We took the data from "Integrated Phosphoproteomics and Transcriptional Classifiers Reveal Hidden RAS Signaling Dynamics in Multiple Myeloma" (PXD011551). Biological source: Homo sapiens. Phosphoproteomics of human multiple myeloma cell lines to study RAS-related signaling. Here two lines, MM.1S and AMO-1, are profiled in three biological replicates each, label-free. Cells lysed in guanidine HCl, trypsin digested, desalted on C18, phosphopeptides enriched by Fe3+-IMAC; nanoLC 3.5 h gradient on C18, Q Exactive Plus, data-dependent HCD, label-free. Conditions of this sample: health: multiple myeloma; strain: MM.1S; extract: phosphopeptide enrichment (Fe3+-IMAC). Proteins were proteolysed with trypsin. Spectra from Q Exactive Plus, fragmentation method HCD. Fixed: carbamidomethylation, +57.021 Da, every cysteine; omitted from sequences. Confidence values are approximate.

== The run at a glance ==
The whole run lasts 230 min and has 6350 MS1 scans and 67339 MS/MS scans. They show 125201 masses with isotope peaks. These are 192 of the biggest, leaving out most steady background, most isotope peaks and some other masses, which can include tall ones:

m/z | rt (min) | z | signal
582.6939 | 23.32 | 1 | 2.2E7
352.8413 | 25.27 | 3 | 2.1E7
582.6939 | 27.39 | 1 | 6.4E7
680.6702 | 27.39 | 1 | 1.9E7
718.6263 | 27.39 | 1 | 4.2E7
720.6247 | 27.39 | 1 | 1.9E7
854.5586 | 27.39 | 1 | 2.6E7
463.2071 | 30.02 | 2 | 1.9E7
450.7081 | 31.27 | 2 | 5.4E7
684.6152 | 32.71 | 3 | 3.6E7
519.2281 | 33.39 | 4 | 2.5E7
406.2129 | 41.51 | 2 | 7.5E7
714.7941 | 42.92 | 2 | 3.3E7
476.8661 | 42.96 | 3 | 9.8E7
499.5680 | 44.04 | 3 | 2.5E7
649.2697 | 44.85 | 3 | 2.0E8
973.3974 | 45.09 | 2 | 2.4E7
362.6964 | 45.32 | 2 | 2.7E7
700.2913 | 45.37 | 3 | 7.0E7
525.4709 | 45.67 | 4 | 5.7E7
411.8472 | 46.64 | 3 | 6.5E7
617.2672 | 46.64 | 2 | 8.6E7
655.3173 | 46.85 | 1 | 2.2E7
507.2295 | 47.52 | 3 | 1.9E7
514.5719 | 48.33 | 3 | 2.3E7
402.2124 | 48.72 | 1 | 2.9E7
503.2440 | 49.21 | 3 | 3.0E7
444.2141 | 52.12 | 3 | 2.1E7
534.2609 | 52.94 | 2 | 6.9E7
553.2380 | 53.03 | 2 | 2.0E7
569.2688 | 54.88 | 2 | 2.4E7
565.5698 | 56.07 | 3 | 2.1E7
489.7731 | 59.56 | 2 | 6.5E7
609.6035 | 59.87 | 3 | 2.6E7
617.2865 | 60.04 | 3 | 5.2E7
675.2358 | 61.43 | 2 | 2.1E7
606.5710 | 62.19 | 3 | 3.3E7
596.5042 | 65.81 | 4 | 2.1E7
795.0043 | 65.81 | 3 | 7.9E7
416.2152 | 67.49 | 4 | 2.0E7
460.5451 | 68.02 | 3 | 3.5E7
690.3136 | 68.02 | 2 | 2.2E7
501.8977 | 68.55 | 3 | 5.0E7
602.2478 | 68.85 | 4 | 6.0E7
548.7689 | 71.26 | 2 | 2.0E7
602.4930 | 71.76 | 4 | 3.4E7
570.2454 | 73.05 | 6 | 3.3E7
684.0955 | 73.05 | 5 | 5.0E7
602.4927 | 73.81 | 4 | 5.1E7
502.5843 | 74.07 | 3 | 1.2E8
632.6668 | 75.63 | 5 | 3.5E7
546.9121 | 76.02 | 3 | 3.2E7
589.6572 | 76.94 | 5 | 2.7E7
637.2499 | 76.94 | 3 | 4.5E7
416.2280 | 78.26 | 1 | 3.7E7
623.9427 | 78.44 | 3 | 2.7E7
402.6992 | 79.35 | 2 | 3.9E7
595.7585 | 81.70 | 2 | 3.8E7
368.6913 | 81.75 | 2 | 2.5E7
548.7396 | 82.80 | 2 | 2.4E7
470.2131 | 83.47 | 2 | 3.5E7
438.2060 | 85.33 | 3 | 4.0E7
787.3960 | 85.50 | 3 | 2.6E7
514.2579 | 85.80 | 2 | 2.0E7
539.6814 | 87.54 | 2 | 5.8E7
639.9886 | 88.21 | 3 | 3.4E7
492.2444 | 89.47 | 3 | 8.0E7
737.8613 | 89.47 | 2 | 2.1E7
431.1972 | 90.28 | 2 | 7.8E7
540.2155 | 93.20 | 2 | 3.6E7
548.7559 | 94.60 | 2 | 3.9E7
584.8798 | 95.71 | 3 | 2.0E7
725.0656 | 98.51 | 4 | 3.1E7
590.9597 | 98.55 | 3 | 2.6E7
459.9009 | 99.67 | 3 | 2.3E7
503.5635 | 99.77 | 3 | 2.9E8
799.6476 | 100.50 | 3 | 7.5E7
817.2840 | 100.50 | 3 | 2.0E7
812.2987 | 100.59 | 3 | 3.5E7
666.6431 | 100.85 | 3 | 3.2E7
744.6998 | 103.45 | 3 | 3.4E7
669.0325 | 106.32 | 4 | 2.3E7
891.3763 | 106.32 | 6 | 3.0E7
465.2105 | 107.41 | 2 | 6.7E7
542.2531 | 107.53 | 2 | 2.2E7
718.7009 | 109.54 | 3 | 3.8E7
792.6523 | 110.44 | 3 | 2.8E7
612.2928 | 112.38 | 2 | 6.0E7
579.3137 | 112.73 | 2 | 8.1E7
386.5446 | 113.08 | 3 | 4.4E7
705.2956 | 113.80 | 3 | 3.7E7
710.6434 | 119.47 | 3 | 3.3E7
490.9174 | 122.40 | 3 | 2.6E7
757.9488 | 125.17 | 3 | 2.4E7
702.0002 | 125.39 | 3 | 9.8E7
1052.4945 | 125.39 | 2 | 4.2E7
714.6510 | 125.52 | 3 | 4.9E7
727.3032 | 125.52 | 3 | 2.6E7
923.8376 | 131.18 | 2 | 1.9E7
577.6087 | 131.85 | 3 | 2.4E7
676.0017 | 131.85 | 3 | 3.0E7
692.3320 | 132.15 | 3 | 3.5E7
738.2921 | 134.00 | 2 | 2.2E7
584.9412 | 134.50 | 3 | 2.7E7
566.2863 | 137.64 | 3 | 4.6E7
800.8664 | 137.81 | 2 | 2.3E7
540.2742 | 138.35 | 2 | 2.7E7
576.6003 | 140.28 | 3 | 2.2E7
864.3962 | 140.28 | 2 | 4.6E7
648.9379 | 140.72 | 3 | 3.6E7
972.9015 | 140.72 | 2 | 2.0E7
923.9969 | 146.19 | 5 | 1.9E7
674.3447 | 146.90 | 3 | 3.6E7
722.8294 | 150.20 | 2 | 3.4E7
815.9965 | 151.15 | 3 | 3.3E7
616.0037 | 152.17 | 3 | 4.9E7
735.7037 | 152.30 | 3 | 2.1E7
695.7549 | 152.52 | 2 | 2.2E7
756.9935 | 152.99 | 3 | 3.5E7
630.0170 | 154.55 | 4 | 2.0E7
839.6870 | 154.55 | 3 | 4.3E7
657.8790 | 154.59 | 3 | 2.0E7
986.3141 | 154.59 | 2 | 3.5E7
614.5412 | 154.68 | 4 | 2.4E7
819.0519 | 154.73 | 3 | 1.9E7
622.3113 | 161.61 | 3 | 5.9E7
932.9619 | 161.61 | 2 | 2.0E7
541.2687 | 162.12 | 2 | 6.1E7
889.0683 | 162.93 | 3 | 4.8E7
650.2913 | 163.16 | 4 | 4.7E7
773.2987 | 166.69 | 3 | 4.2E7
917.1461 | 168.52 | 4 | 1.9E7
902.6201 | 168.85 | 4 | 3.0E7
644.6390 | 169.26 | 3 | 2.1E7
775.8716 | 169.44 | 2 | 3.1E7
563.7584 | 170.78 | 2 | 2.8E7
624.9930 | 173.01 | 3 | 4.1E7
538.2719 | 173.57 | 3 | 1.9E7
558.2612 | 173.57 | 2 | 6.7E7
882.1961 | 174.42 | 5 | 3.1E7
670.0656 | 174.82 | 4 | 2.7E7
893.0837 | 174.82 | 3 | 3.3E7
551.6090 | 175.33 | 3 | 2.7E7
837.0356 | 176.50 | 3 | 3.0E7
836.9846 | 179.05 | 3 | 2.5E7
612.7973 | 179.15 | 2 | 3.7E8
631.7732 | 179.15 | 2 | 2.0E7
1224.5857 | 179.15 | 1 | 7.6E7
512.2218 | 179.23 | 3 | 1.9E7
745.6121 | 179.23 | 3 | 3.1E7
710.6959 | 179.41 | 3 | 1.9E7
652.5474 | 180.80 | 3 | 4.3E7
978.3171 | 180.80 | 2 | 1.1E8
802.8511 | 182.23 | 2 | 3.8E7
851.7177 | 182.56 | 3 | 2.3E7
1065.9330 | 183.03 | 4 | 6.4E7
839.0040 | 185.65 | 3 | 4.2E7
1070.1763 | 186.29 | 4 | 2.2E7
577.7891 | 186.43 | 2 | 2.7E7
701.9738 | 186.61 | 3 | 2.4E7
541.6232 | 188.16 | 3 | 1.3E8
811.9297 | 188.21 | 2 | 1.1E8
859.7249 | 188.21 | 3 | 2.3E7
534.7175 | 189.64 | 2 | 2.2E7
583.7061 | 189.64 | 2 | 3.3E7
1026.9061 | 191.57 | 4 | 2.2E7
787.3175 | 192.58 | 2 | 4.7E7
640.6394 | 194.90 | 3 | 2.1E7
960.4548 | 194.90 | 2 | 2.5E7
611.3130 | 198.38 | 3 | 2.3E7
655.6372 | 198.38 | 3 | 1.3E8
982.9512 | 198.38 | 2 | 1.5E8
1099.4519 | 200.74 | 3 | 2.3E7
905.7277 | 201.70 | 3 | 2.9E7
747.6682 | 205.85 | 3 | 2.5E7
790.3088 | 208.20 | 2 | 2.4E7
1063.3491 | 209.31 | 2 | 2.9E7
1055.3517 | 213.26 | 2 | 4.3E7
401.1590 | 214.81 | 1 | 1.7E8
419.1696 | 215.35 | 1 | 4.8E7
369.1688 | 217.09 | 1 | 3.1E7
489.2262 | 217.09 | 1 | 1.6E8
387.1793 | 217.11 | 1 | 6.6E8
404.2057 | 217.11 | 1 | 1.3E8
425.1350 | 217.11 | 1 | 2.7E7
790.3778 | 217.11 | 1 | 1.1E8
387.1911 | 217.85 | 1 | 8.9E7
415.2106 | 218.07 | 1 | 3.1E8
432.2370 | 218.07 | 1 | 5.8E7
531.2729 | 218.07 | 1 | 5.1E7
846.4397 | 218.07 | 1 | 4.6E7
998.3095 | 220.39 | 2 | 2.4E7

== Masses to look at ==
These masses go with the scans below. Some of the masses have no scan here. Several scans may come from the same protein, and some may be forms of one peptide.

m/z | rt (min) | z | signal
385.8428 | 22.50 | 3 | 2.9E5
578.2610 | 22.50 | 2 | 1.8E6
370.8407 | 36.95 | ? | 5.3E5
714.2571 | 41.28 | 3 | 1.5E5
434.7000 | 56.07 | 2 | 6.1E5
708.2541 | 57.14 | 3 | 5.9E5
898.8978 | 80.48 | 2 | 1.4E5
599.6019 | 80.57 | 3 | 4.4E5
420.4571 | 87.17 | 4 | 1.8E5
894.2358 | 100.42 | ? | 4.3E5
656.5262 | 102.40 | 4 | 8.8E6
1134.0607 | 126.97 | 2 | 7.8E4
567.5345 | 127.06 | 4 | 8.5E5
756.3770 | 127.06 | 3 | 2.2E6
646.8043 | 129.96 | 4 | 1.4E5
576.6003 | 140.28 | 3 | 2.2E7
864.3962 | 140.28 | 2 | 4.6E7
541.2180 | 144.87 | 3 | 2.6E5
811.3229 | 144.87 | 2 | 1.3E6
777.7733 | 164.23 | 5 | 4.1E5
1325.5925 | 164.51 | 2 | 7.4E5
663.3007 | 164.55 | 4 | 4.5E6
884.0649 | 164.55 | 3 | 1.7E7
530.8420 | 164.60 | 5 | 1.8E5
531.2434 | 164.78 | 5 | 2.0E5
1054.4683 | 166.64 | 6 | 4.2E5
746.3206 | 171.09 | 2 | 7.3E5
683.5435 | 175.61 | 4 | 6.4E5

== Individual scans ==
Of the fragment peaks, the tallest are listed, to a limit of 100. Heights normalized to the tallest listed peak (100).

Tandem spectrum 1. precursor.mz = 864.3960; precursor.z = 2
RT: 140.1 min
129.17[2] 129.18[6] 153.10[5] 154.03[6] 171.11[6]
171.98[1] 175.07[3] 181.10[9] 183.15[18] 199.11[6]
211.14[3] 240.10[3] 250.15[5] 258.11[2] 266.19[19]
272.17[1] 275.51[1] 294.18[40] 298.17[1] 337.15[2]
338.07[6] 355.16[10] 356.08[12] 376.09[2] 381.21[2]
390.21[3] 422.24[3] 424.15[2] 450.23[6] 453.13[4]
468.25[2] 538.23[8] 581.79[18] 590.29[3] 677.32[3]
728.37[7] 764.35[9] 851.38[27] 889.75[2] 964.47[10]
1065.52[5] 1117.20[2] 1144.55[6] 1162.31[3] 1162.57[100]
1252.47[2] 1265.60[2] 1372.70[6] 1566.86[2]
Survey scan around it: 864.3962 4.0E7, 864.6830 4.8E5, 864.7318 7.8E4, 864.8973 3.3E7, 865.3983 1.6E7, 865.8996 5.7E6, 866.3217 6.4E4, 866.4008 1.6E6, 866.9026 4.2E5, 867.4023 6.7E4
Ions assigned:
171.11  internal PT-CO
175.07  b(2)+
181.10  internal PT-H2O
183.15  internal PL-CO
199.11  internal PT
211.14  internal PL
258.11  b(3)-H3PO4+
338.07  b(3)-H2O+
355.16  b(4)-H3PO4+
356.08  b(3)+
390.21  y(3)+
453.13  b(4)+
468.25  b(5)-H3PO4+
581.79  y(11)++
590.29  y(5)+
677.32  y(6)+
728.37  y(14)-H3PO4++
764.35  y(7)+
851.38  y(8)+
964.47  y(9)+
1065.52  y(10)+
1144.55  y(11)-H2O+
1162.57  y(11)+
1372.70  y(13)+
Possible identities:
#1 SST(+79.97)PLPTISSSAENTR (98%)
Source protein: Lamina-associated polypeptide 2, isoforms beta/gamma (TMPO, P42167)

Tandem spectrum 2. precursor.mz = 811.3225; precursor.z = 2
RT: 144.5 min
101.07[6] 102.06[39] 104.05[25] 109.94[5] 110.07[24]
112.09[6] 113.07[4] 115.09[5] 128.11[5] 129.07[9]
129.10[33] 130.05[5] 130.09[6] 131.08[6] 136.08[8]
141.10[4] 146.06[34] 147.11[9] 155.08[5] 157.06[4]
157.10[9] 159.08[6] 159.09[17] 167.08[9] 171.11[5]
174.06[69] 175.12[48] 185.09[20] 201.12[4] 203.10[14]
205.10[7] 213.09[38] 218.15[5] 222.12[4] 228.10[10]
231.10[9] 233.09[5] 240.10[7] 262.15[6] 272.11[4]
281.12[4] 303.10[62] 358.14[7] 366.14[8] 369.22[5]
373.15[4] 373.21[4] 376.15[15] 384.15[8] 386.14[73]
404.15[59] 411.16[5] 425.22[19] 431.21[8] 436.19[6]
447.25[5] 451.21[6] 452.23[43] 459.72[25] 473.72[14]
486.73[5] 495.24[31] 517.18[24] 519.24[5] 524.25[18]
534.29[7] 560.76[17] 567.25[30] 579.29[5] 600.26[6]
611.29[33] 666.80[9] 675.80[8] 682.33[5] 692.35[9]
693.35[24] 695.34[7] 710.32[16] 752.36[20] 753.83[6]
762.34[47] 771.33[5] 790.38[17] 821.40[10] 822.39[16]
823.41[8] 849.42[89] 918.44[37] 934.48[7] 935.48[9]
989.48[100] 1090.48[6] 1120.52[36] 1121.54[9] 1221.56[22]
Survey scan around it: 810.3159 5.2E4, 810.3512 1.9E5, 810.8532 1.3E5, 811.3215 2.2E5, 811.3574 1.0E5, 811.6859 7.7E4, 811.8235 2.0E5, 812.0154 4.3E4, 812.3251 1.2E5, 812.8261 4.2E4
Ions assigned:
102.06  E immonium
104.05  M immonium
112.09  R-NH3 immonium
136.08  Y immonium
146.06  a(1)+
155.08  internal PG
174.06  b(1)+
175.12  y(1)+
203.10  internal ET-CO
205.10  internal TM-CO
213.09  internal ET-H2O
231.10  internal ET
233.09  internal TM
303.10  b(2)+
376.15  a(3)+
386.14  b(3)-H2O+
404.15  b(3)+
425.22  y(7)++
452.23  y(3)+
459.72  y(8)-H3PO4++
495.24  y(9)-H3PO4++
517.18  b(4)-H2O+
560.76  y(10)-H3PO4++
567.25  y(4)+
611.29  y(11)-H3PO4++
675.80  y(12)-H3PO4++
695.34  y(5)+
752.36  y(6)+
762.34  precursor-H3PO4++
849.42  y(7)+
918.44  y(8)-H3PO4+
989.48  y(9)-H3PO4+
1120.52  y(10)-H3PO4+
1221.56  y(11)-H3PO4+
Possible identities:
#1 (+42.01)-METMAS(+79.97)PGKDNYR (99%)
Source protein: Importin subunit alpha-7 (KPNA6, O60684)

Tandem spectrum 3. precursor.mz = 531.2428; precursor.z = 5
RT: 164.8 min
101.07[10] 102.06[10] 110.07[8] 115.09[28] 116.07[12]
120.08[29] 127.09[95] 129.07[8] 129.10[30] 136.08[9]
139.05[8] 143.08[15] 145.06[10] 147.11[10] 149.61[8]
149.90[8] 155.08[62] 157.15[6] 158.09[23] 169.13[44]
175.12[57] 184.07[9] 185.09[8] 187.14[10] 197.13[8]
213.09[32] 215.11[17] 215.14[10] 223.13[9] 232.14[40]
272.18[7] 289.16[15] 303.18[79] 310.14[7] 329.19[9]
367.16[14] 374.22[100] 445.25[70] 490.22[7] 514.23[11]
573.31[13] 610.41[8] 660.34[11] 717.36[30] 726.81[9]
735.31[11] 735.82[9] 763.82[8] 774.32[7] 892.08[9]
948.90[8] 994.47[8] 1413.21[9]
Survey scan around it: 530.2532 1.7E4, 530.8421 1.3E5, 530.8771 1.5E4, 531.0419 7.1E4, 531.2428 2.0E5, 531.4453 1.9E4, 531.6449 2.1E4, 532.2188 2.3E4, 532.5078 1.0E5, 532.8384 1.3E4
Ions assigned:
101.07  internal GA-CO
102.06  E immonium
115.09  internal AA-CO
120.08  F immonium
127.09  a(2)+
129.07  internal GA
143.08  internal AA
145.06  internal GS
155.08  b(2)+
158.09  y(1)-NH3+
169.13  internal PV-CO
175.12  y(1)+
185.09  internal PD-CO
197.13  internal PV
213.09  internal PD
215.11  y(2)-NH3+
223.13  y(5)++
232.14  y(2)+
303.18  y(3)+
310.14  internal PPD
367.16  b(4)+
374.22  y(4)+
445.25  y(5)+
514.23  b(5)+
573.31  y(7)+
660.34  y(8)+
717.36  y(9)+
763.82  b(14)-H3PO4++
Possible identities:
#1 GPPDFSSDEEREPT(+79.97)PVLGSGAAAAGR picked at isotope +2 (35%)
#2 GPPDFSS(+79.97)DEEREPTPVLGSGAAAAGR picked at isotope +2 (30%)
#3 GPPDFS(+79.97)SDEEREPTPVLGSGAAAAGR picked at isotope +2 (25%)
These differ only in where the modification sits.
Source protein: Lamina-associated polypeptide 2, isoforms beta/gamma (TMPO, P42167)

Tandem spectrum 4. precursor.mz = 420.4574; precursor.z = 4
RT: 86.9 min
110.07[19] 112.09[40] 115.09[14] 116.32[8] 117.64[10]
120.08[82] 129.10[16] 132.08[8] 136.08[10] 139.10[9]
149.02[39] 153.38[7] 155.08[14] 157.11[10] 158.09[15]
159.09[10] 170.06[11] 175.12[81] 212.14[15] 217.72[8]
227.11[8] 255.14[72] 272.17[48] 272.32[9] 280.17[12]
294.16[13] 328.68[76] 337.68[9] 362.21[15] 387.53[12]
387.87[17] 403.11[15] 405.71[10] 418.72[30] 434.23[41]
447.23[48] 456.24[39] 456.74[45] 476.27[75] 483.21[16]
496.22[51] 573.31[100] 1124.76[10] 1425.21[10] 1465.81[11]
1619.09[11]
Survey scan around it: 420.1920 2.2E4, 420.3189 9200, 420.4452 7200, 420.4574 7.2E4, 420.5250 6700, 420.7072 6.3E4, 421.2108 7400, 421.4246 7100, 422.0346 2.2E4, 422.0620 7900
Ions assigned:
110.07  H immonium
112.09  R-NH3 immonium
120.08  F immonium
155.08  internal GP
157.11  y(1)-H2O+
158.09  y(1)-NH3+
175.12  y(1)+
255.14  y(2)-NH3+
272.17  y(2)+
294.16  b(2)+
328.68  b(5)-H3PO4++
405.71  y(8)-H2O++
456.24  b(8)-H3PO4++
456.74  b(8)-H3PO4++ iso1
476.27  y(4)+
496.22  b(8)-H2O++
573.31  y(5)+
Possible identities:
#1 RHRHS(+79.97)PTGPPGFPR (95%)
Source protein: RNA-binding protein 10 (RBM10, P98175)

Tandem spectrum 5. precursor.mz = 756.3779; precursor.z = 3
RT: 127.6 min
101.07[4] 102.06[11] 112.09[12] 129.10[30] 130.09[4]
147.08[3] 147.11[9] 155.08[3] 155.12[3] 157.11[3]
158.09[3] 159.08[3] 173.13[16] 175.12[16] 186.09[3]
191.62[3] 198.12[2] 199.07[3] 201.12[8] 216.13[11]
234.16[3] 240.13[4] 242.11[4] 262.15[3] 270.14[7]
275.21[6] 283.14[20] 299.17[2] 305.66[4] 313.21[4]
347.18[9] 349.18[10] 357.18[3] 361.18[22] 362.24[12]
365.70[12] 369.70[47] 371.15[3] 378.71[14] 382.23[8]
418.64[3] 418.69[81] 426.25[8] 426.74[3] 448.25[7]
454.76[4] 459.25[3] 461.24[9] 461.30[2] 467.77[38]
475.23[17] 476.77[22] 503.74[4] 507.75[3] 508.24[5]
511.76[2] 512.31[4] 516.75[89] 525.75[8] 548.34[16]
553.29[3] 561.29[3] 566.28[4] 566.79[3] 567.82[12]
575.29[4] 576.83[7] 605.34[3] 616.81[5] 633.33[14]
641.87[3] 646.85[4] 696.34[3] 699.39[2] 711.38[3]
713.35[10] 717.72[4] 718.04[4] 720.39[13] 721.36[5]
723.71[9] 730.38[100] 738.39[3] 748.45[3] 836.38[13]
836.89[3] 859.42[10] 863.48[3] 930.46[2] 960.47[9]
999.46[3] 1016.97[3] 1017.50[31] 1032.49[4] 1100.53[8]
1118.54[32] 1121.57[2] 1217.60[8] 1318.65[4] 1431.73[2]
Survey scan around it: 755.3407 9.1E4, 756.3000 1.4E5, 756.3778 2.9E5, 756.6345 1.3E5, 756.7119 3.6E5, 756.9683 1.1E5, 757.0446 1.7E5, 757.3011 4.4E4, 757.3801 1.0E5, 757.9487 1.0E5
Ions assigned:
101.07  Q immonium
102.06  E immonium
112.09  R-NH3 immonium
155.08  internal PG
157.11  b(2)++
158.09  y(1)-NH3+
159.08  internal TG
173.13  internal TV-CO
175.12  y(1)+
186.09  internal GQ
191.62  b(3)-H3PO4++
201.12  internal TV
262.15  y(2)+
283.14  internal PGQ
313.21  b(2)+
349.18  y(3)+
357.18  y(7)-NH3++
361.18  b(5)++
365.70  y(7)++
369.70  b(6)-H3PO4++
382.23  b(3)-H3PO4+
418.69  b(6)++
426.25  b(7)-H3PO4++
448.25  y(4)+
475.23  b(7)++
476.77  b(8)-H3PO4++
516.75  b(8)-H2O++
525.75  b(8)++
566.28  b(9)-H2O++
575.29  b(9)++
576.83  b(10)-H3PO4++
605.34  b(11)-H3PO4++
616.81  b(10)-H2O++
633.33  y(6)+
696.34  b(12)-NH3++
713.35  y(7)-NH3+
720.39  b(13)-H3PO4++
723.71  precursor-H3PO4+++
730.38  y(7)+
738.39  b(6)-H3PO4+
836.38  b(6)+
859.42  y(8)+
960.47  y(9)+
1017.50  y(10)+
1032.49  b(8)-H2O+
1100.53  y(11)-H2O+
1118.54  y(11)+
1217.60  y(12)+
1318.65  y(13)+
1431.73  y(14)+
Possible identities:
#1 RRS(+79.97)IQDLTVTGTEPGQVSSR (99%)
Source protein: Mitogen-activated protein kinase kinase kinase 7 (MAP3K7, O43318)

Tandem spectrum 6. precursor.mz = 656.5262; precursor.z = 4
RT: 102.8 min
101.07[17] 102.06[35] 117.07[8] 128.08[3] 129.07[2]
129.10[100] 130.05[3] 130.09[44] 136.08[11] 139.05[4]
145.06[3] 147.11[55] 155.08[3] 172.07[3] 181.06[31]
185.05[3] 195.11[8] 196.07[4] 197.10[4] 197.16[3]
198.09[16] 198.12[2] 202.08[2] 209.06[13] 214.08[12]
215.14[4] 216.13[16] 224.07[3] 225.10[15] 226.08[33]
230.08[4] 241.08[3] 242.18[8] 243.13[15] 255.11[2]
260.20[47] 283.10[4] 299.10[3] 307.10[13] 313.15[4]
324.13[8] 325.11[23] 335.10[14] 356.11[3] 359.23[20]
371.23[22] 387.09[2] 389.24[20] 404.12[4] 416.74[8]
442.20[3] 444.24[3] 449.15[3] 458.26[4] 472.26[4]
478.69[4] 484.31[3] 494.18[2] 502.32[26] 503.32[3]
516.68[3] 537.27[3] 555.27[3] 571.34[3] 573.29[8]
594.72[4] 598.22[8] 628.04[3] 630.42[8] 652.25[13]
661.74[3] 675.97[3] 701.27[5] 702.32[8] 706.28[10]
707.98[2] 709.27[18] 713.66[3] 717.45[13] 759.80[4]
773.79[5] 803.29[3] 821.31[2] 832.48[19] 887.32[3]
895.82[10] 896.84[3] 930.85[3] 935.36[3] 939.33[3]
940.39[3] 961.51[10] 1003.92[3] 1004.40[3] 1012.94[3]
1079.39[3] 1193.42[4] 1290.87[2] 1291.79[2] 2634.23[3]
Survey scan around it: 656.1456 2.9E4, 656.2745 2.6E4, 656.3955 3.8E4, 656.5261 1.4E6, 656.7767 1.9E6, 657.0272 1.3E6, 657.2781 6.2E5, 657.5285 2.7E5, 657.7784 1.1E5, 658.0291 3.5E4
Ions assigned:
101.07  a(1)+
102.06  E immonium
129.10  y(1)-H2O+
130.09  y(1)-NH3+
136.08  Y immonium
147.11  y(1)+
172.07  internal NG
198.12  internal SK-H2O
202.08  internal ND-CO
215.14  internal IE-CO
216.13  internal SK
225.10  b(2)-H2O+
226.08  b(2)-NH3+
230.08  internal ND
242.18  y(2)-H2O+
243.13  internal IE
260.20  y(2)+
283.10  b(3)-NH3+
359.23  y(6)++
371.23  y(3)-H2O+
389.24  y(3)+
416.74  y(7)++
444.24  internal DSKI
458.26  internal SKIE
472.26  y(8)-H2O++
478.69  b(9)-H3PO4++
484.31  y(4)-H2O+
502.32  y(4)+
537.27  y(9)-NH3++
598.22  b(6)-H3PO4+
630.42  y(5)+
717.45  y(6)+
832.48  y(7)+
961.51  y(8)+
Possible identities:
#1 QNGS(+79.97)NDSDRYSDNEEDSKIELK (45%)
#2 QNGSNDS(+79.97)DRYSDNEEDSKIELK (35%)
#3 QNGSNDSDRYS(+79.97)DNEEDSKIELK (10%)
These differ only in where the modification sits.
Source protein: Lamina-associated polypeptide 2, isoforms beta/gamma (TMPO, P42167)

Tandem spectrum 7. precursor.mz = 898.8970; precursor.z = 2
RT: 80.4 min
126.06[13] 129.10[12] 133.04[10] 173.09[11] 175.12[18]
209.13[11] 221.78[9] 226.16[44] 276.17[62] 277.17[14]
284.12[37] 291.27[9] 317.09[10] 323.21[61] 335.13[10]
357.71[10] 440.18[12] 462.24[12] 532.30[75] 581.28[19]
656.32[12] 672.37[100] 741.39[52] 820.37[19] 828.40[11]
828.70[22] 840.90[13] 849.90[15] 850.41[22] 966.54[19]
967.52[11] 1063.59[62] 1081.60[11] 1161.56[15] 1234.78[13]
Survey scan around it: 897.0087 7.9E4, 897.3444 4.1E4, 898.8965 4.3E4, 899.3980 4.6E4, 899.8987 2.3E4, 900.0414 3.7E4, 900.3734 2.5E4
Ions assigned:
133.04  C(cam) immonium
173.09  a(2)+
175.12  y(1)+
226.16  internal PK
276.17  y(2)+
284.12  b(3)-H2O+
323.21  internal PPK
462.24  y(4)+
532.30  y(10)-H3PO4++
581.28  y(10)++
672.37  y(6)+
741.39  y(7)-H3PO4+
849.90  precursor-H3PO4++
966.54  y(9)-H3PO4+
1063.59  y(10)-H3PO4+
1161.56  y(10)+
Possible identities:
#1 EATSSCPPKS(+79.97)PLGETR (90%)
Source protein: Hematopoietic SH2 domain-containing protein (HSH2D, Q96JZ2)

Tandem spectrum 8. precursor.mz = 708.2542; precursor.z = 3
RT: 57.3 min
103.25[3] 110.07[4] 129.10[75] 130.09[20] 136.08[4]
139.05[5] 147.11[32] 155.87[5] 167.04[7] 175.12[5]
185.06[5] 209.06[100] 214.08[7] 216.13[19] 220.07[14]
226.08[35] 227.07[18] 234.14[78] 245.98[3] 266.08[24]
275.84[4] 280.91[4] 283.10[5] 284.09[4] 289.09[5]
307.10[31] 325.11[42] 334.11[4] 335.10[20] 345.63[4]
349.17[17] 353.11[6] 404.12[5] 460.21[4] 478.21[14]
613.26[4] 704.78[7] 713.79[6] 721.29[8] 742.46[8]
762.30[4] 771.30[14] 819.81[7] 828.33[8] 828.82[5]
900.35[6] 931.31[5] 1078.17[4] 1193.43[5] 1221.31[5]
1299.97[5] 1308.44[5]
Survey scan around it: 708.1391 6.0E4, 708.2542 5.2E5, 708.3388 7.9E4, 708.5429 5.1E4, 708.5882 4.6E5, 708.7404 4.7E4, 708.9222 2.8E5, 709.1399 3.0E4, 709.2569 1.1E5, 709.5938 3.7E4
Ions assigned:
129.10  y(1)-H2O+
130.09  y(1)-NH3+
136.08  Y immonium
147.11  y(1)+
209.06  b(2)-NH3+
216.13  y(2)-H2O+
226.08  b(2)+
234.14  y(2)+
266.08  b(3)-NH3+
283.10  b(3)+
349.17  y(3)+
353.11  b(4)-NH3+
460.21  y(4)-H2O+
478.21  y(4)+
713.79  y(12)-H3PO4++
771.30  y(13)-H3PO4++
828.33  y(14)-H3PO4++
900.35  y(16)-H3PO4++
Possible identities:
#1 (-17.03)-QNGSNDSDRYS(+79.97)DNEEDSK (55%)
#2 (-17.03)-QNGSNDS(+79.97)DRYSDNEEDSK (45%)
These differ only in where the modification sits.
Source protein: Lamina-associated polypeptide 2, isoforms beta/gamma (TMPO, P42167)

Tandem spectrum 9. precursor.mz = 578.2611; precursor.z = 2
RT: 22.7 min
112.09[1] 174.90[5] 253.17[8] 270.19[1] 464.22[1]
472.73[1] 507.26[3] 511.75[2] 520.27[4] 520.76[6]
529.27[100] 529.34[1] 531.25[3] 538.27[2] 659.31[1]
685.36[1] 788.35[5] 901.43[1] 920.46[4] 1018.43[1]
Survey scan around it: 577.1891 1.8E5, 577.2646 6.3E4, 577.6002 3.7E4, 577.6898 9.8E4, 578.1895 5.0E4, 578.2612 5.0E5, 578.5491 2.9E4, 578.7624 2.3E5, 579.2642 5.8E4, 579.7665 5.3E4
Ions assigned:
112.09  R-NH3 immonium
253.17  b(2)-NH3+
270.19  b(2)+
472.73  y(8)-H3PO4++
529.27  precursor-H3PO4++
531.25  y(5)-H3PO4+
659.31  y(6)-H3PO4+
685.36  b(6)+
788.35  y(7)-H3PO4+
Possible identities:
#1 LREQGTES(+79.97)R (90%)
#2 LREQGT(+79.97)ESR (5%)
These differ only in where the modification sits.
Source protein: Lamina-associated polypeptide 2, isoforms beta/gamma (TMPO, P42167)

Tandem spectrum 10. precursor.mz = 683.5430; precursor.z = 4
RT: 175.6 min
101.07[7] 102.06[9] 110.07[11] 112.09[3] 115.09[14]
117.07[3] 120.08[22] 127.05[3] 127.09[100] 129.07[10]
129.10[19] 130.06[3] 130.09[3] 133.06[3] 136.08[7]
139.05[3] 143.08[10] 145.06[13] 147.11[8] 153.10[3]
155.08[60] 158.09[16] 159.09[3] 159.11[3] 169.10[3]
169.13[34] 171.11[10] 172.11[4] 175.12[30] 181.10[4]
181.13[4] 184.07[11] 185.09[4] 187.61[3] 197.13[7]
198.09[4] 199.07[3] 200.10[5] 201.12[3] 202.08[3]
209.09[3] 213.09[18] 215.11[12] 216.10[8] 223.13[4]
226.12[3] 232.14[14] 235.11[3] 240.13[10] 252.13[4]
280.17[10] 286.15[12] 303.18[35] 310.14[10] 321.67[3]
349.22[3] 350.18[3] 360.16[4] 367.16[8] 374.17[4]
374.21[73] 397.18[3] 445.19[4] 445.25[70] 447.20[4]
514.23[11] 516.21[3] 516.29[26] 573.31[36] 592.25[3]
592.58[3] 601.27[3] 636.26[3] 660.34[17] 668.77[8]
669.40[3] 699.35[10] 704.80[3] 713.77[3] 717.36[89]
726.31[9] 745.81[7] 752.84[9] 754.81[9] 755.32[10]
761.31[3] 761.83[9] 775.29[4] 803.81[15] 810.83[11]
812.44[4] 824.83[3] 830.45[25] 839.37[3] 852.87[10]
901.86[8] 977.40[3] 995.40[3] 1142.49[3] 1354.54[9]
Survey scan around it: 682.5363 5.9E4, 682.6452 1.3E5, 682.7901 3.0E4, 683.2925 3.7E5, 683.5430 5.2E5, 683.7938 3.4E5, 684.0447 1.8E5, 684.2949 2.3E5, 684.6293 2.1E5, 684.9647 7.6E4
Ions assigned:
101.07  internal GA-CO
102.06  E immonium
112.09  R-NH3 immonium
115.09  internal AA-CO
117.07  internal GS-CO
120.08  F immonium
127.05  internal GS-H2O
127.09  a(2)+
129.07  internal GA
143.08  internal AA
145.06  internal GS
155.08  b(2)+
158.09  y(1)-NH3+
169.13  internal PV-CO
171.11  internal LG
175.12  y(1)+
184.07  internal GSG-H2O
185.09  internal PD-CO
187.61  y(4)++
197.13  internal PV
198.09  internal SGA-H2O
200.10  internal GAA
202.08  internal GSG
213.09  internal PD
215.11  y(2)-NH3+
216.10  internal SGA
223.13  y(5)++
232.14  y(2)+
235.11  internal FS
252.13  b(3)+
286.15  y(3)-NH3+
303.18  y(3)+
310.14  internal PPD
321.67  y(8)-H2O++
350.18  y(9)-H2O++
360.16  internal PDF
367.16  b(4)+
374.21  y(4)+
445.25  y(5)+
514.23  b(5)+
516.29  y(6)+
573.31  y(7)+
660.34  y(8)+
699.35  y(9)-H2O+
717.36  y(9)+
803.81  b(14)-H3PO4++
812.44  y(10)-H2O+
830.45  y(10)+
901.86  b(16)-H3PO4++
Possible identities:
#1 GPPDFSS(+79.97)DEEREPT(+79.97)PVLGSGAAAAGR picked at isotope +1 (50%)
#2 GPPDFS(+79.97)SDEEREPT(+79.97)PVLGSGAAAAGR picked at isotope +1 (35%)
#3 GPPDFS(+79.97)S(+79.97)DEEREPTPVLGSGAAAAGR picked at isotope +1 (15%)
These differ only in where the modification sits.
Source protein: Lamina-associated polypeptide 2, isoforms beta/gamma (TMPO, P42167)

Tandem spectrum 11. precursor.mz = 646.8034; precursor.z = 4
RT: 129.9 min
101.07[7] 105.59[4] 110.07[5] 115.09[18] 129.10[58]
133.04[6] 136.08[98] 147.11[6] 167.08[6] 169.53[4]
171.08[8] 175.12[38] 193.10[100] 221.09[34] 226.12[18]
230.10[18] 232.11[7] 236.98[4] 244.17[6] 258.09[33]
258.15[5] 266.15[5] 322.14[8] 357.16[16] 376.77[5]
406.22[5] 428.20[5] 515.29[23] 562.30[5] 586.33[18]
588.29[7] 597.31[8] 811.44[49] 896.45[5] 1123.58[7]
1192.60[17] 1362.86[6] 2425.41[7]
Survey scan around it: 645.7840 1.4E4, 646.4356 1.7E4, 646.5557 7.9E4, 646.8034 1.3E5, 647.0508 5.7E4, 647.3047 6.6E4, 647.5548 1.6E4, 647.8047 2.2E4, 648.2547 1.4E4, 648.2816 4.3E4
Ions assigned:
101.07  Q immonium
133.04  C(cam) immonium
136.08  Y immonium
175.12  y(1)+
193.10  a(2)+
221.09  b(2)+
226.12  internal QP
230.10  internal PC-CO
258.09  internal PC
258.15  y(4)++
322.14  b(3)+
357.16  internal PCV
406.22  y(7)++
428.20  internal PCVA
515.29  y(4)+
562.30  y(10)++
586.33  y(5)+
811.44  y(7)+
1123.58  y(10)+
1192.60  y(11)-H3PO4+
Possible identities:
#1 GYTDPCVATSLKS(+79.97)PSQPQAPKDR picked at isotope +1 (75%)
#2 GYTDPCVATS(+79.97)LKSPSQPQAPKDR picked at isotope +1 (5%)
These differ only in where the modification sits.
Source protein: Hematopoietic SH2 domain-containing protein (HSH2D, Q96JZ2)

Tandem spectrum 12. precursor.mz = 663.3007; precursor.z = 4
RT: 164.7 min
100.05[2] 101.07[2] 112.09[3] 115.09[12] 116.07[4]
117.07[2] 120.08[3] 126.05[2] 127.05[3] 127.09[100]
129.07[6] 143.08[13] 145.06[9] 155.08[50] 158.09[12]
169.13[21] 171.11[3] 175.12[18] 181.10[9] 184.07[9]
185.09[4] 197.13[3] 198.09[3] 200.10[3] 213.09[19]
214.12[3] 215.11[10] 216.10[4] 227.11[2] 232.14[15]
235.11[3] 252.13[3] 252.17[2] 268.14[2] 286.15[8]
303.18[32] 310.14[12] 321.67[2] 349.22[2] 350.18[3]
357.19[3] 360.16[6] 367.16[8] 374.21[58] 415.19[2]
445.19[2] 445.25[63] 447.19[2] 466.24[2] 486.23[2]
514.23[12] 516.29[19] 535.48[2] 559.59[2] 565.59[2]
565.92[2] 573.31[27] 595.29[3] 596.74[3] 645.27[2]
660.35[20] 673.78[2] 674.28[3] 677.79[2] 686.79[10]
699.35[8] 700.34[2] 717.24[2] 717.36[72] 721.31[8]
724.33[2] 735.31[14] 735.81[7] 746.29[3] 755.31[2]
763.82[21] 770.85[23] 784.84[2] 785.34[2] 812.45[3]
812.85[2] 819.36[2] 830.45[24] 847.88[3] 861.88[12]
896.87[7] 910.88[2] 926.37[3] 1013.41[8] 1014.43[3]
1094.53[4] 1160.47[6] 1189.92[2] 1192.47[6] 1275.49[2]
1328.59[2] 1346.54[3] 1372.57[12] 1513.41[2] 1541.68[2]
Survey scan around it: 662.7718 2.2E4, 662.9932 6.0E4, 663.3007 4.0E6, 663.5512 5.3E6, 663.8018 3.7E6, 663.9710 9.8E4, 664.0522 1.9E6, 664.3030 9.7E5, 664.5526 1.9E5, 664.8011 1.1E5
Ions assigned:
101.07  internal GA-CO
112.09  R-NH3 immonium
115.09  internal AA-CO
117.07  internal GS-CO
120.08  F immonium
127.05  internal GS-H2O
127.09  a(2)+
129.07  internal GA
143.08  internal AA
145.06  internal GS
155.08  b(2)+
158.09  y(1)-NH3+
169.13  internal PV-CO
171.11  internal LG
175.12  y(1)+
185.09  internal PD-CO
197.13  internal PV
198.09  internal SGA-H2O
200.10  internal GAA
213.09  internal PD
214.12  internal AAA
215.11  y(2)-NH3+
216.10  internal SGA
232.14  y(2)+
235.11  internal FS
252.13  b(3)+
286.15  y(3)-NH3+
303.18  y(3)+
310.14  internal PPD
321.67  y(8)-H2O++
350.18  y(9)-H2O++
357.19  y(4)-NH3+
360.16  internal PDF
367.16  b(4)+
374.21  y(4)+
415.19  internal EER
445.25  y(5)+
486.23  a(5)+
514.23  b(5)+
516.29  y(6)+
573.31  y(7)+
595.29  y(13)-H2O++
660.35  y(8)+
673.78  b(12)++
699.35  y(9)-H2O+
700.34  y(9)-NH3+
717.36  y(9)+
763.82  b(14)-H3PO4++
830.45  y(10)+
861.88  b(16)-H3PO4++
910.88  b(16)++
1346.54  b(12)+
Possible identities:
#1 GPPDFSSDEEREPT(+79.97)PVLGSGAAAAGR (85%)
#2 GPPDFS(+79.97)SDEEREPTPVLGSGAAAAGR (5%)
#3 GPPDFSS(+79.97)DEEREPTPVLGSGAAAAGR (5%)
These differ only in where the modification sits.
Source protein: Lamina-associated polypeptide 2, isoforms beta/gamma (TMPO, P42167)

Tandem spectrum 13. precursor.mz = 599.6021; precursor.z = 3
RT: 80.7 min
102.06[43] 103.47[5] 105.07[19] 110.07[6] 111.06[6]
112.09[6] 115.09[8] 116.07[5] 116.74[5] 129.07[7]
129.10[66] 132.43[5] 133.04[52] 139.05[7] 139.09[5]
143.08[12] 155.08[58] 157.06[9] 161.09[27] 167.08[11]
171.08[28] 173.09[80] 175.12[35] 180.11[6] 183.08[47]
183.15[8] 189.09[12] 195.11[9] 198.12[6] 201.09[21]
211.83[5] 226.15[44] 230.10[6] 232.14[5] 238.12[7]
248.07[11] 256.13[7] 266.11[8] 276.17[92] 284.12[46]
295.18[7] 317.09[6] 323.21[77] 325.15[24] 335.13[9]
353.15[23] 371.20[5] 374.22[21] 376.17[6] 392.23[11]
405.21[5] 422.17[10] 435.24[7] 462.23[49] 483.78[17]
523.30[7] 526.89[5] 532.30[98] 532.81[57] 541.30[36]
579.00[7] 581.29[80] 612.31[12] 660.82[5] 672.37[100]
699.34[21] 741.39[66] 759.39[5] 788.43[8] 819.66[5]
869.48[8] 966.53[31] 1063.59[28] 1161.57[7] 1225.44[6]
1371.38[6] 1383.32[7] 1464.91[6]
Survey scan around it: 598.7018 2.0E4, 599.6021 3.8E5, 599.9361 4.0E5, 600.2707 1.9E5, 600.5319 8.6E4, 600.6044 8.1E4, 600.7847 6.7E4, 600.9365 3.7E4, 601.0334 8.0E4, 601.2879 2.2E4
The same neutral mass as scan 7, at another charge and at about the same time. Recurring here: scan 7's y(1)+, y(2)+, y(4)+, y(6)+, y(10)+ and y(10)++.
Ions assigned:
102.06  a(1)+
112.09  R-NH3 immonium
133.04  C(cam) immonium
161.09  internal TS-CO
171.08  internal TS-H2O
173.09  a(2)+
175.12  y(1)+
183.08  b(2)-H2O+
189.09  internal TS
195.11  internal PP
201.09  b(2)+
226.15  internal PK
248.07  internal SC
276.17  y(2)+
284.12  b(3)-H2O+
323.21  internal PPK
371.20  y(7)-H3PO4++
405.21  y(3)+
435.24  y(8)-H3PO4++
462.23  y(4)+
532.30  y(10)-H3PO4++
581.29  y(10)++
612.31  y(11)-H3PO4++
672.37  y(6)+
699.34  y(13)-H3PO4++
741.39  y(7)-H3PO4+
869.48  y(8)-H3PO4+
966.53  y(9)-H3PO4+
1063.59  y(10)-H3PO4+
1161.57  y(10)+
Possible identities:
#1 EATSSCPPKS(+79.97)PLGETR (99%)
Source protein: Hematopoietic SH2 domain-containing protein (HSH2D, Q96JZ2)

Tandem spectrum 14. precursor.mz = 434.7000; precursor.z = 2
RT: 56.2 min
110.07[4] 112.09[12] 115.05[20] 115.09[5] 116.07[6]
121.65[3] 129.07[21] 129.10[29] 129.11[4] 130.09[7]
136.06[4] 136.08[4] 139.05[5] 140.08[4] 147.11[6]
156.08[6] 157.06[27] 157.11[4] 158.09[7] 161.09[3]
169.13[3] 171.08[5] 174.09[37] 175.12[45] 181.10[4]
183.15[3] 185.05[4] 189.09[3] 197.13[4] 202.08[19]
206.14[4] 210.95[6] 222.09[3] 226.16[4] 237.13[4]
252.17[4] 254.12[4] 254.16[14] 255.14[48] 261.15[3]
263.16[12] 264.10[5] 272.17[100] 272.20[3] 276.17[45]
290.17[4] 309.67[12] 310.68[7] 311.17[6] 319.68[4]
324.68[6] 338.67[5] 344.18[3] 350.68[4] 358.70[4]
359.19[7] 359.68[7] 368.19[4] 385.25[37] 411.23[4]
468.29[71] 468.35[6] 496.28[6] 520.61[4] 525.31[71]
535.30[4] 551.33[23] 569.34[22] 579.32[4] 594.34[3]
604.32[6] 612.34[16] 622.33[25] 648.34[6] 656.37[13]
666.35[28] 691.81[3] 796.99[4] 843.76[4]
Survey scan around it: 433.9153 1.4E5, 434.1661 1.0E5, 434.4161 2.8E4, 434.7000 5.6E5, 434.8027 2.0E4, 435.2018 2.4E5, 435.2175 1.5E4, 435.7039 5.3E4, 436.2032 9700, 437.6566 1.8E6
Ions assigned:
112.09  R-NH3 immonium
157.11  y(1)-H2O+
158.09  y(1)-NH3+
161.09  internal ST-CO
171.08  internal ST-H2O
174.09  a(2)+
175.12  y(1)+
185.05  b(2)-NH3+
189.09  internal ST
202.08  b(2)+
254.16  y(2)-H2O+
255.14  y(2)-NH3+
272.17  y(2)+
385.25  y(3)+
468.29  y(4)-H3PO4+
569.34  y(5)-H3PO4+
656.37  y(6)-H3PO4+
Possible identities:
#1 NSTT(+79.97)LPR (90%)
#2 NST(+79.97)TLPR (10%)
These differ only in where the modification sits.
Source protein: Vasodilator-stimulated phosphoprotein (VASP, P50552)

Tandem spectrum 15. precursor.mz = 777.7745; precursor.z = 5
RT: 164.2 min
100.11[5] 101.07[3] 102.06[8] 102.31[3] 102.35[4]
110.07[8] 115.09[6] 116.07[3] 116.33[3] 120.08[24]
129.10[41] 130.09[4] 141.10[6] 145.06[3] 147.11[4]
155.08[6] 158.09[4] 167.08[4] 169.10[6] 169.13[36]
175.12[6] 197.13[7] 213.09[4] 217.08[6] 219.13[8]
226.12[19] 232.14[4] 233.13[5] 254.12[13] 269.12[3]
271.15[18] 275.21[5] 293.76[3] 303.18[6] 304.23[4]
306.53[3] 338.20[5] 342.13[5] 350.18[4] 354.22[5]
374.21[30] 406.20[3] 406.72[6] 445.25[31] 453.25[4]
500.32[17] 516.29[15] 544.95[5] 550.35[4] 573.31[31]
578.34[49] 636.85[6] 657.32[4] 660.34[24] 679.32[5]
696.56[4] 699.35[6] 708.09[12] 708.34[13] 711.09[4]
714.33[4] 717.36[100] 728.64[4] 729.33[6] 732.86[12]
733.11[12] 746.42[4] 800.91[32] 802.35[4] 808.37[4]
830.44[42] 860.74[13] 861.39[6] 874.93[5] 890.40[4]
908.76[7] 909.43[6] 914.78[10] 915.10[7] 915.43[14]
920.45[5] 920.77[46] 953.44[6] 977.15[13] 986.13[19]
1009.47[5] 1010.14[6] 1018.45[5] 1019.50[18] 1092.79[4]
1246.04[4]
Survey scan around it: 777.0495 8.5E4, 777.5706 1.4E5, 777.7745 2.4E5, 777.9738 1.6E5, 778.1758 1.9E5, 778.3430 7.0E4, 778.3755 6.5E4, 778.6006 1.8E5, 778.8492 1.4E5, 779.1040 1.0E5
Ions assigned:
102.06  E immonium
120.08  F immonium
141.10  internal PA-CO
145.06  internal GS
155.08  internal GP
158.09  y(1)-NH3+
169.10  internal PA
169.13  internal PV-CO
175.12  y(1)+
197.13  internal PV
213.09  internal PD
226.12  internal PAG
232.14  y(2)+
233.13  b(4)++
254.12  b(2)-NH3+
271.15  b(2)+
303.18  y(3)+
338.20  b(6)++
350.18  y(9)-H2O++
374.21  y(4)+
406.72  y(10)-H2O++
445.25  y(5)+
516.29  y(6)+
550.35  a(5)+
573.31  y(7)+
578.34  b(5)+
636.85  b(13)-H3PO4++
657.32  b(12)++
660.34  y(8)+
699.35  y(9)-H2O+
717.36  y(9)+
746.42  b(7)+
830.44  y(10)+
1018.45  b(28)+++
Possible identities:
#1 NRPPLPAGTNS(+79.97)KGPPDFSSDEEREPTPVLGSGAAAAGR picked at isotope +2 (50%)
#2 NRPPLPAGT(+79.97)NSKGPPDFSSDEEREPTPVLGSGAAAAGR picked at isotope +2 (30%)
These differ only in where the modification sits.
Source protein: Lamina-associated polypeptide 2, isoforms beta/gamma (TMPO, P42167), if the peptide is right

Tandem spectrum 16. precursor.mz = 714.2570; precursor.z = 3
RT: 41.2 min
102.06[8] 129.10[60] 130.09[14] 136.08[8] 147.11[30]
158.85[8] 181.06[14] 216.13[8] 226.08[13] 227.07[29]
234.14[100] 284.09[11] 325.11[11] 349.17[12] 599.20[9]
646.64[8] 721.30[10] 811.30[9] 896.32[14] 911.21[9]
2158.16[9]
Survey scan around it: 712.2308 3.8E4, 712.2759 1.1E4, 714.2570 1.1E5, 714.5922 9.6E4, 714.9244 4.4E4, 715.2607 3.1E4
Ions assigned:
102.06  E immonium
129.10  y(1)-H2O+
130.09  y(1)-NH3+
136.08  Y immonium
147.11  y(1)+
216.13  y(2)-H2O+
226.08  b(2)-H2O+
227.07  b(2)-NH3+
234.14  y(2)+
284.09  b(3)-NH3+
349.17  y(3)+
599.20  b(6)-H3PO4+
721.30  y(6)+
Possible identities:
#1 QN(+0.98)GS(+79.97)NDSDRYSDNEEDSK (90%)
Source protein: Lamina-associated polypeptide 2, isoforms beta/gamma (TMPO, P42167)

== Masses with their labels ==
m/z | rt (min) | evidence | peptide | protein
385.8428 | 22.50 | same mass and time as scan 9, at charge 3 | LREQGTES(+79.97)R (site uncertain) | TMPO
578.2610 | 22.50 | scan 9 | LREQGTES(+79.97)R (site uncertain) | TMPO
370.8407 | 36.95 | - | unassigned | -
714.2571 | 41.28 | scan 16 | QN(+0.98)GS(+79.97)NDSDRYSDNEEDSK | TMPO
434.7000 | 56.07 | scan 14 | NSTT(+79.97)LPR (site uncertain) | VASP
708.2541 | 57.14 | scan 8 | (-17.03)-QNGSNDSDRYS(+79.97)DNEEDSK (site uncertain) | TMPO
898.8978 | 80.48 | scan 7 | EATSSCPPKS(+79.97)PLGETR | HSH2D
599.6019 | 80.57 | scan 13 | EATSSCPPKS(+79.97)PLGETR | HSH2D
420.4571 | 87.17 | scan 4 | RHRHS(+79.97)PTGPPGFPR | RBM10
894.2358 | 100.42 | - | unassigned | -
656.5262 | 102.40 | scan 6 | QNGS(+79.97)NDSDRYSDNEEDSKIELK (site uncertain) | TMPO
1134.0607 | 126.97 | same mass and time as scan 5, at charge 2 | RRS(+79.97)IQDLTVTGTEPGQVSSR | MAP3K7
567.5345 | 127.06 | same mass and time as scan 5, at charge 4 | RRS(+79.97)IQDLTVTGTEPGQVSSR | MAP3K7
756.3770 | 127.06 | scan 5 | RRS(+79.97)IQDLTVTGTEPGQVSSR | MAP3K7
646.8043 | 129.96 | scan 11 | GYTDPCVATSLKS(+79.97)PSQPQAPKDR picked at isotope +1 (site uncertain) | HSH2D
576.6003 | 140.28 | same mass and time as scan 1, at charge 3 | SST(+79.97)PLPTISSSAENTR | TMPO
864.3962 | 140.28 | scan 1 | SST(+79.97)PLPTISSSAENTR | TMPO
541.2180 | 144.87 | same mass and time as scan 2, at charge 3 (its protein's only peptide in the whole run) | (+42.01)-METMAS(+79.97)PGKDNYR | KPNA6 (rests on one peptide)
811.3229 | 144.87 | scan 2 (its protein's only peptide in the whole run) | (+42.01)-METMAS(+79.97)PGKDNYR | KPNA6 (rests on one peptide)
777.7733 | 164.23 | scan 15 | NRPPLPAGTNS(+79.97)KGPPDFSSDEEREPTPVLGSGAAAAGR picked at isotope +2 (only a guess) | TMPO, if the peptide is right
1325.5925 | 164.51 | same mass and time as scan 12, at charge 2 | GPPDFSSDEEREPT(+79.97)PVLGSGAAAAGR (site uncertain) | TMPO
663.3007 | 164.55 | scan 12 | GPPDFSSDEEREPT(+79.97)PVLGSGAAAAGR (site uncertain) | TMPO
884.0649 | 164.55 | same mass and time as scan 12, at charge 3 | GPPDFSSDEEREPT(+79.97)PVLGSGAAAAGR (site uncertain) | TMPO
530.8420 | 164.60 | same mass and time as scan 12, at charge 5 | GPPDFSSDEEREPT(+79.97)PVLGSGAAAAGR (site uncertain) | TMPO
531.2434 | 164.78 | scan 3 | GPPDFSSDEEREPT(+79.97)PVLGSGAAAAGR picked at isotope +2 (site uncertain) | TMPO
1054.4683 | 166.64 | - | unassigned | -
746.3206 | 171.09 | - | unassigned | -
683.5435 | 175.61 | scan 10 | GPPDFSS(+79.97)DEEREPT(+79.97)PVLGSGAAAAGR picked at isotope +1 (site uncertain) | TMPO

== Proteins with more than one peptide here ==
- Scans 1, 3, 6, 8, 9, 10, 12 and 16: 5 peptides of Lamina-associated polypeptide 2, isoforms beta/gamma (TMPO, P42167). These scans cover residues 61-86 and 149-195 of its 454 residues. Scan 15 may belong here too.
- Scans 7, 11 and 13: 2 peptides of Hematopoietic SH2 domain-containing protein (HSH2D, Q96JZ2). These scans cover residues 185-200 and 264-286 of its 352 residues.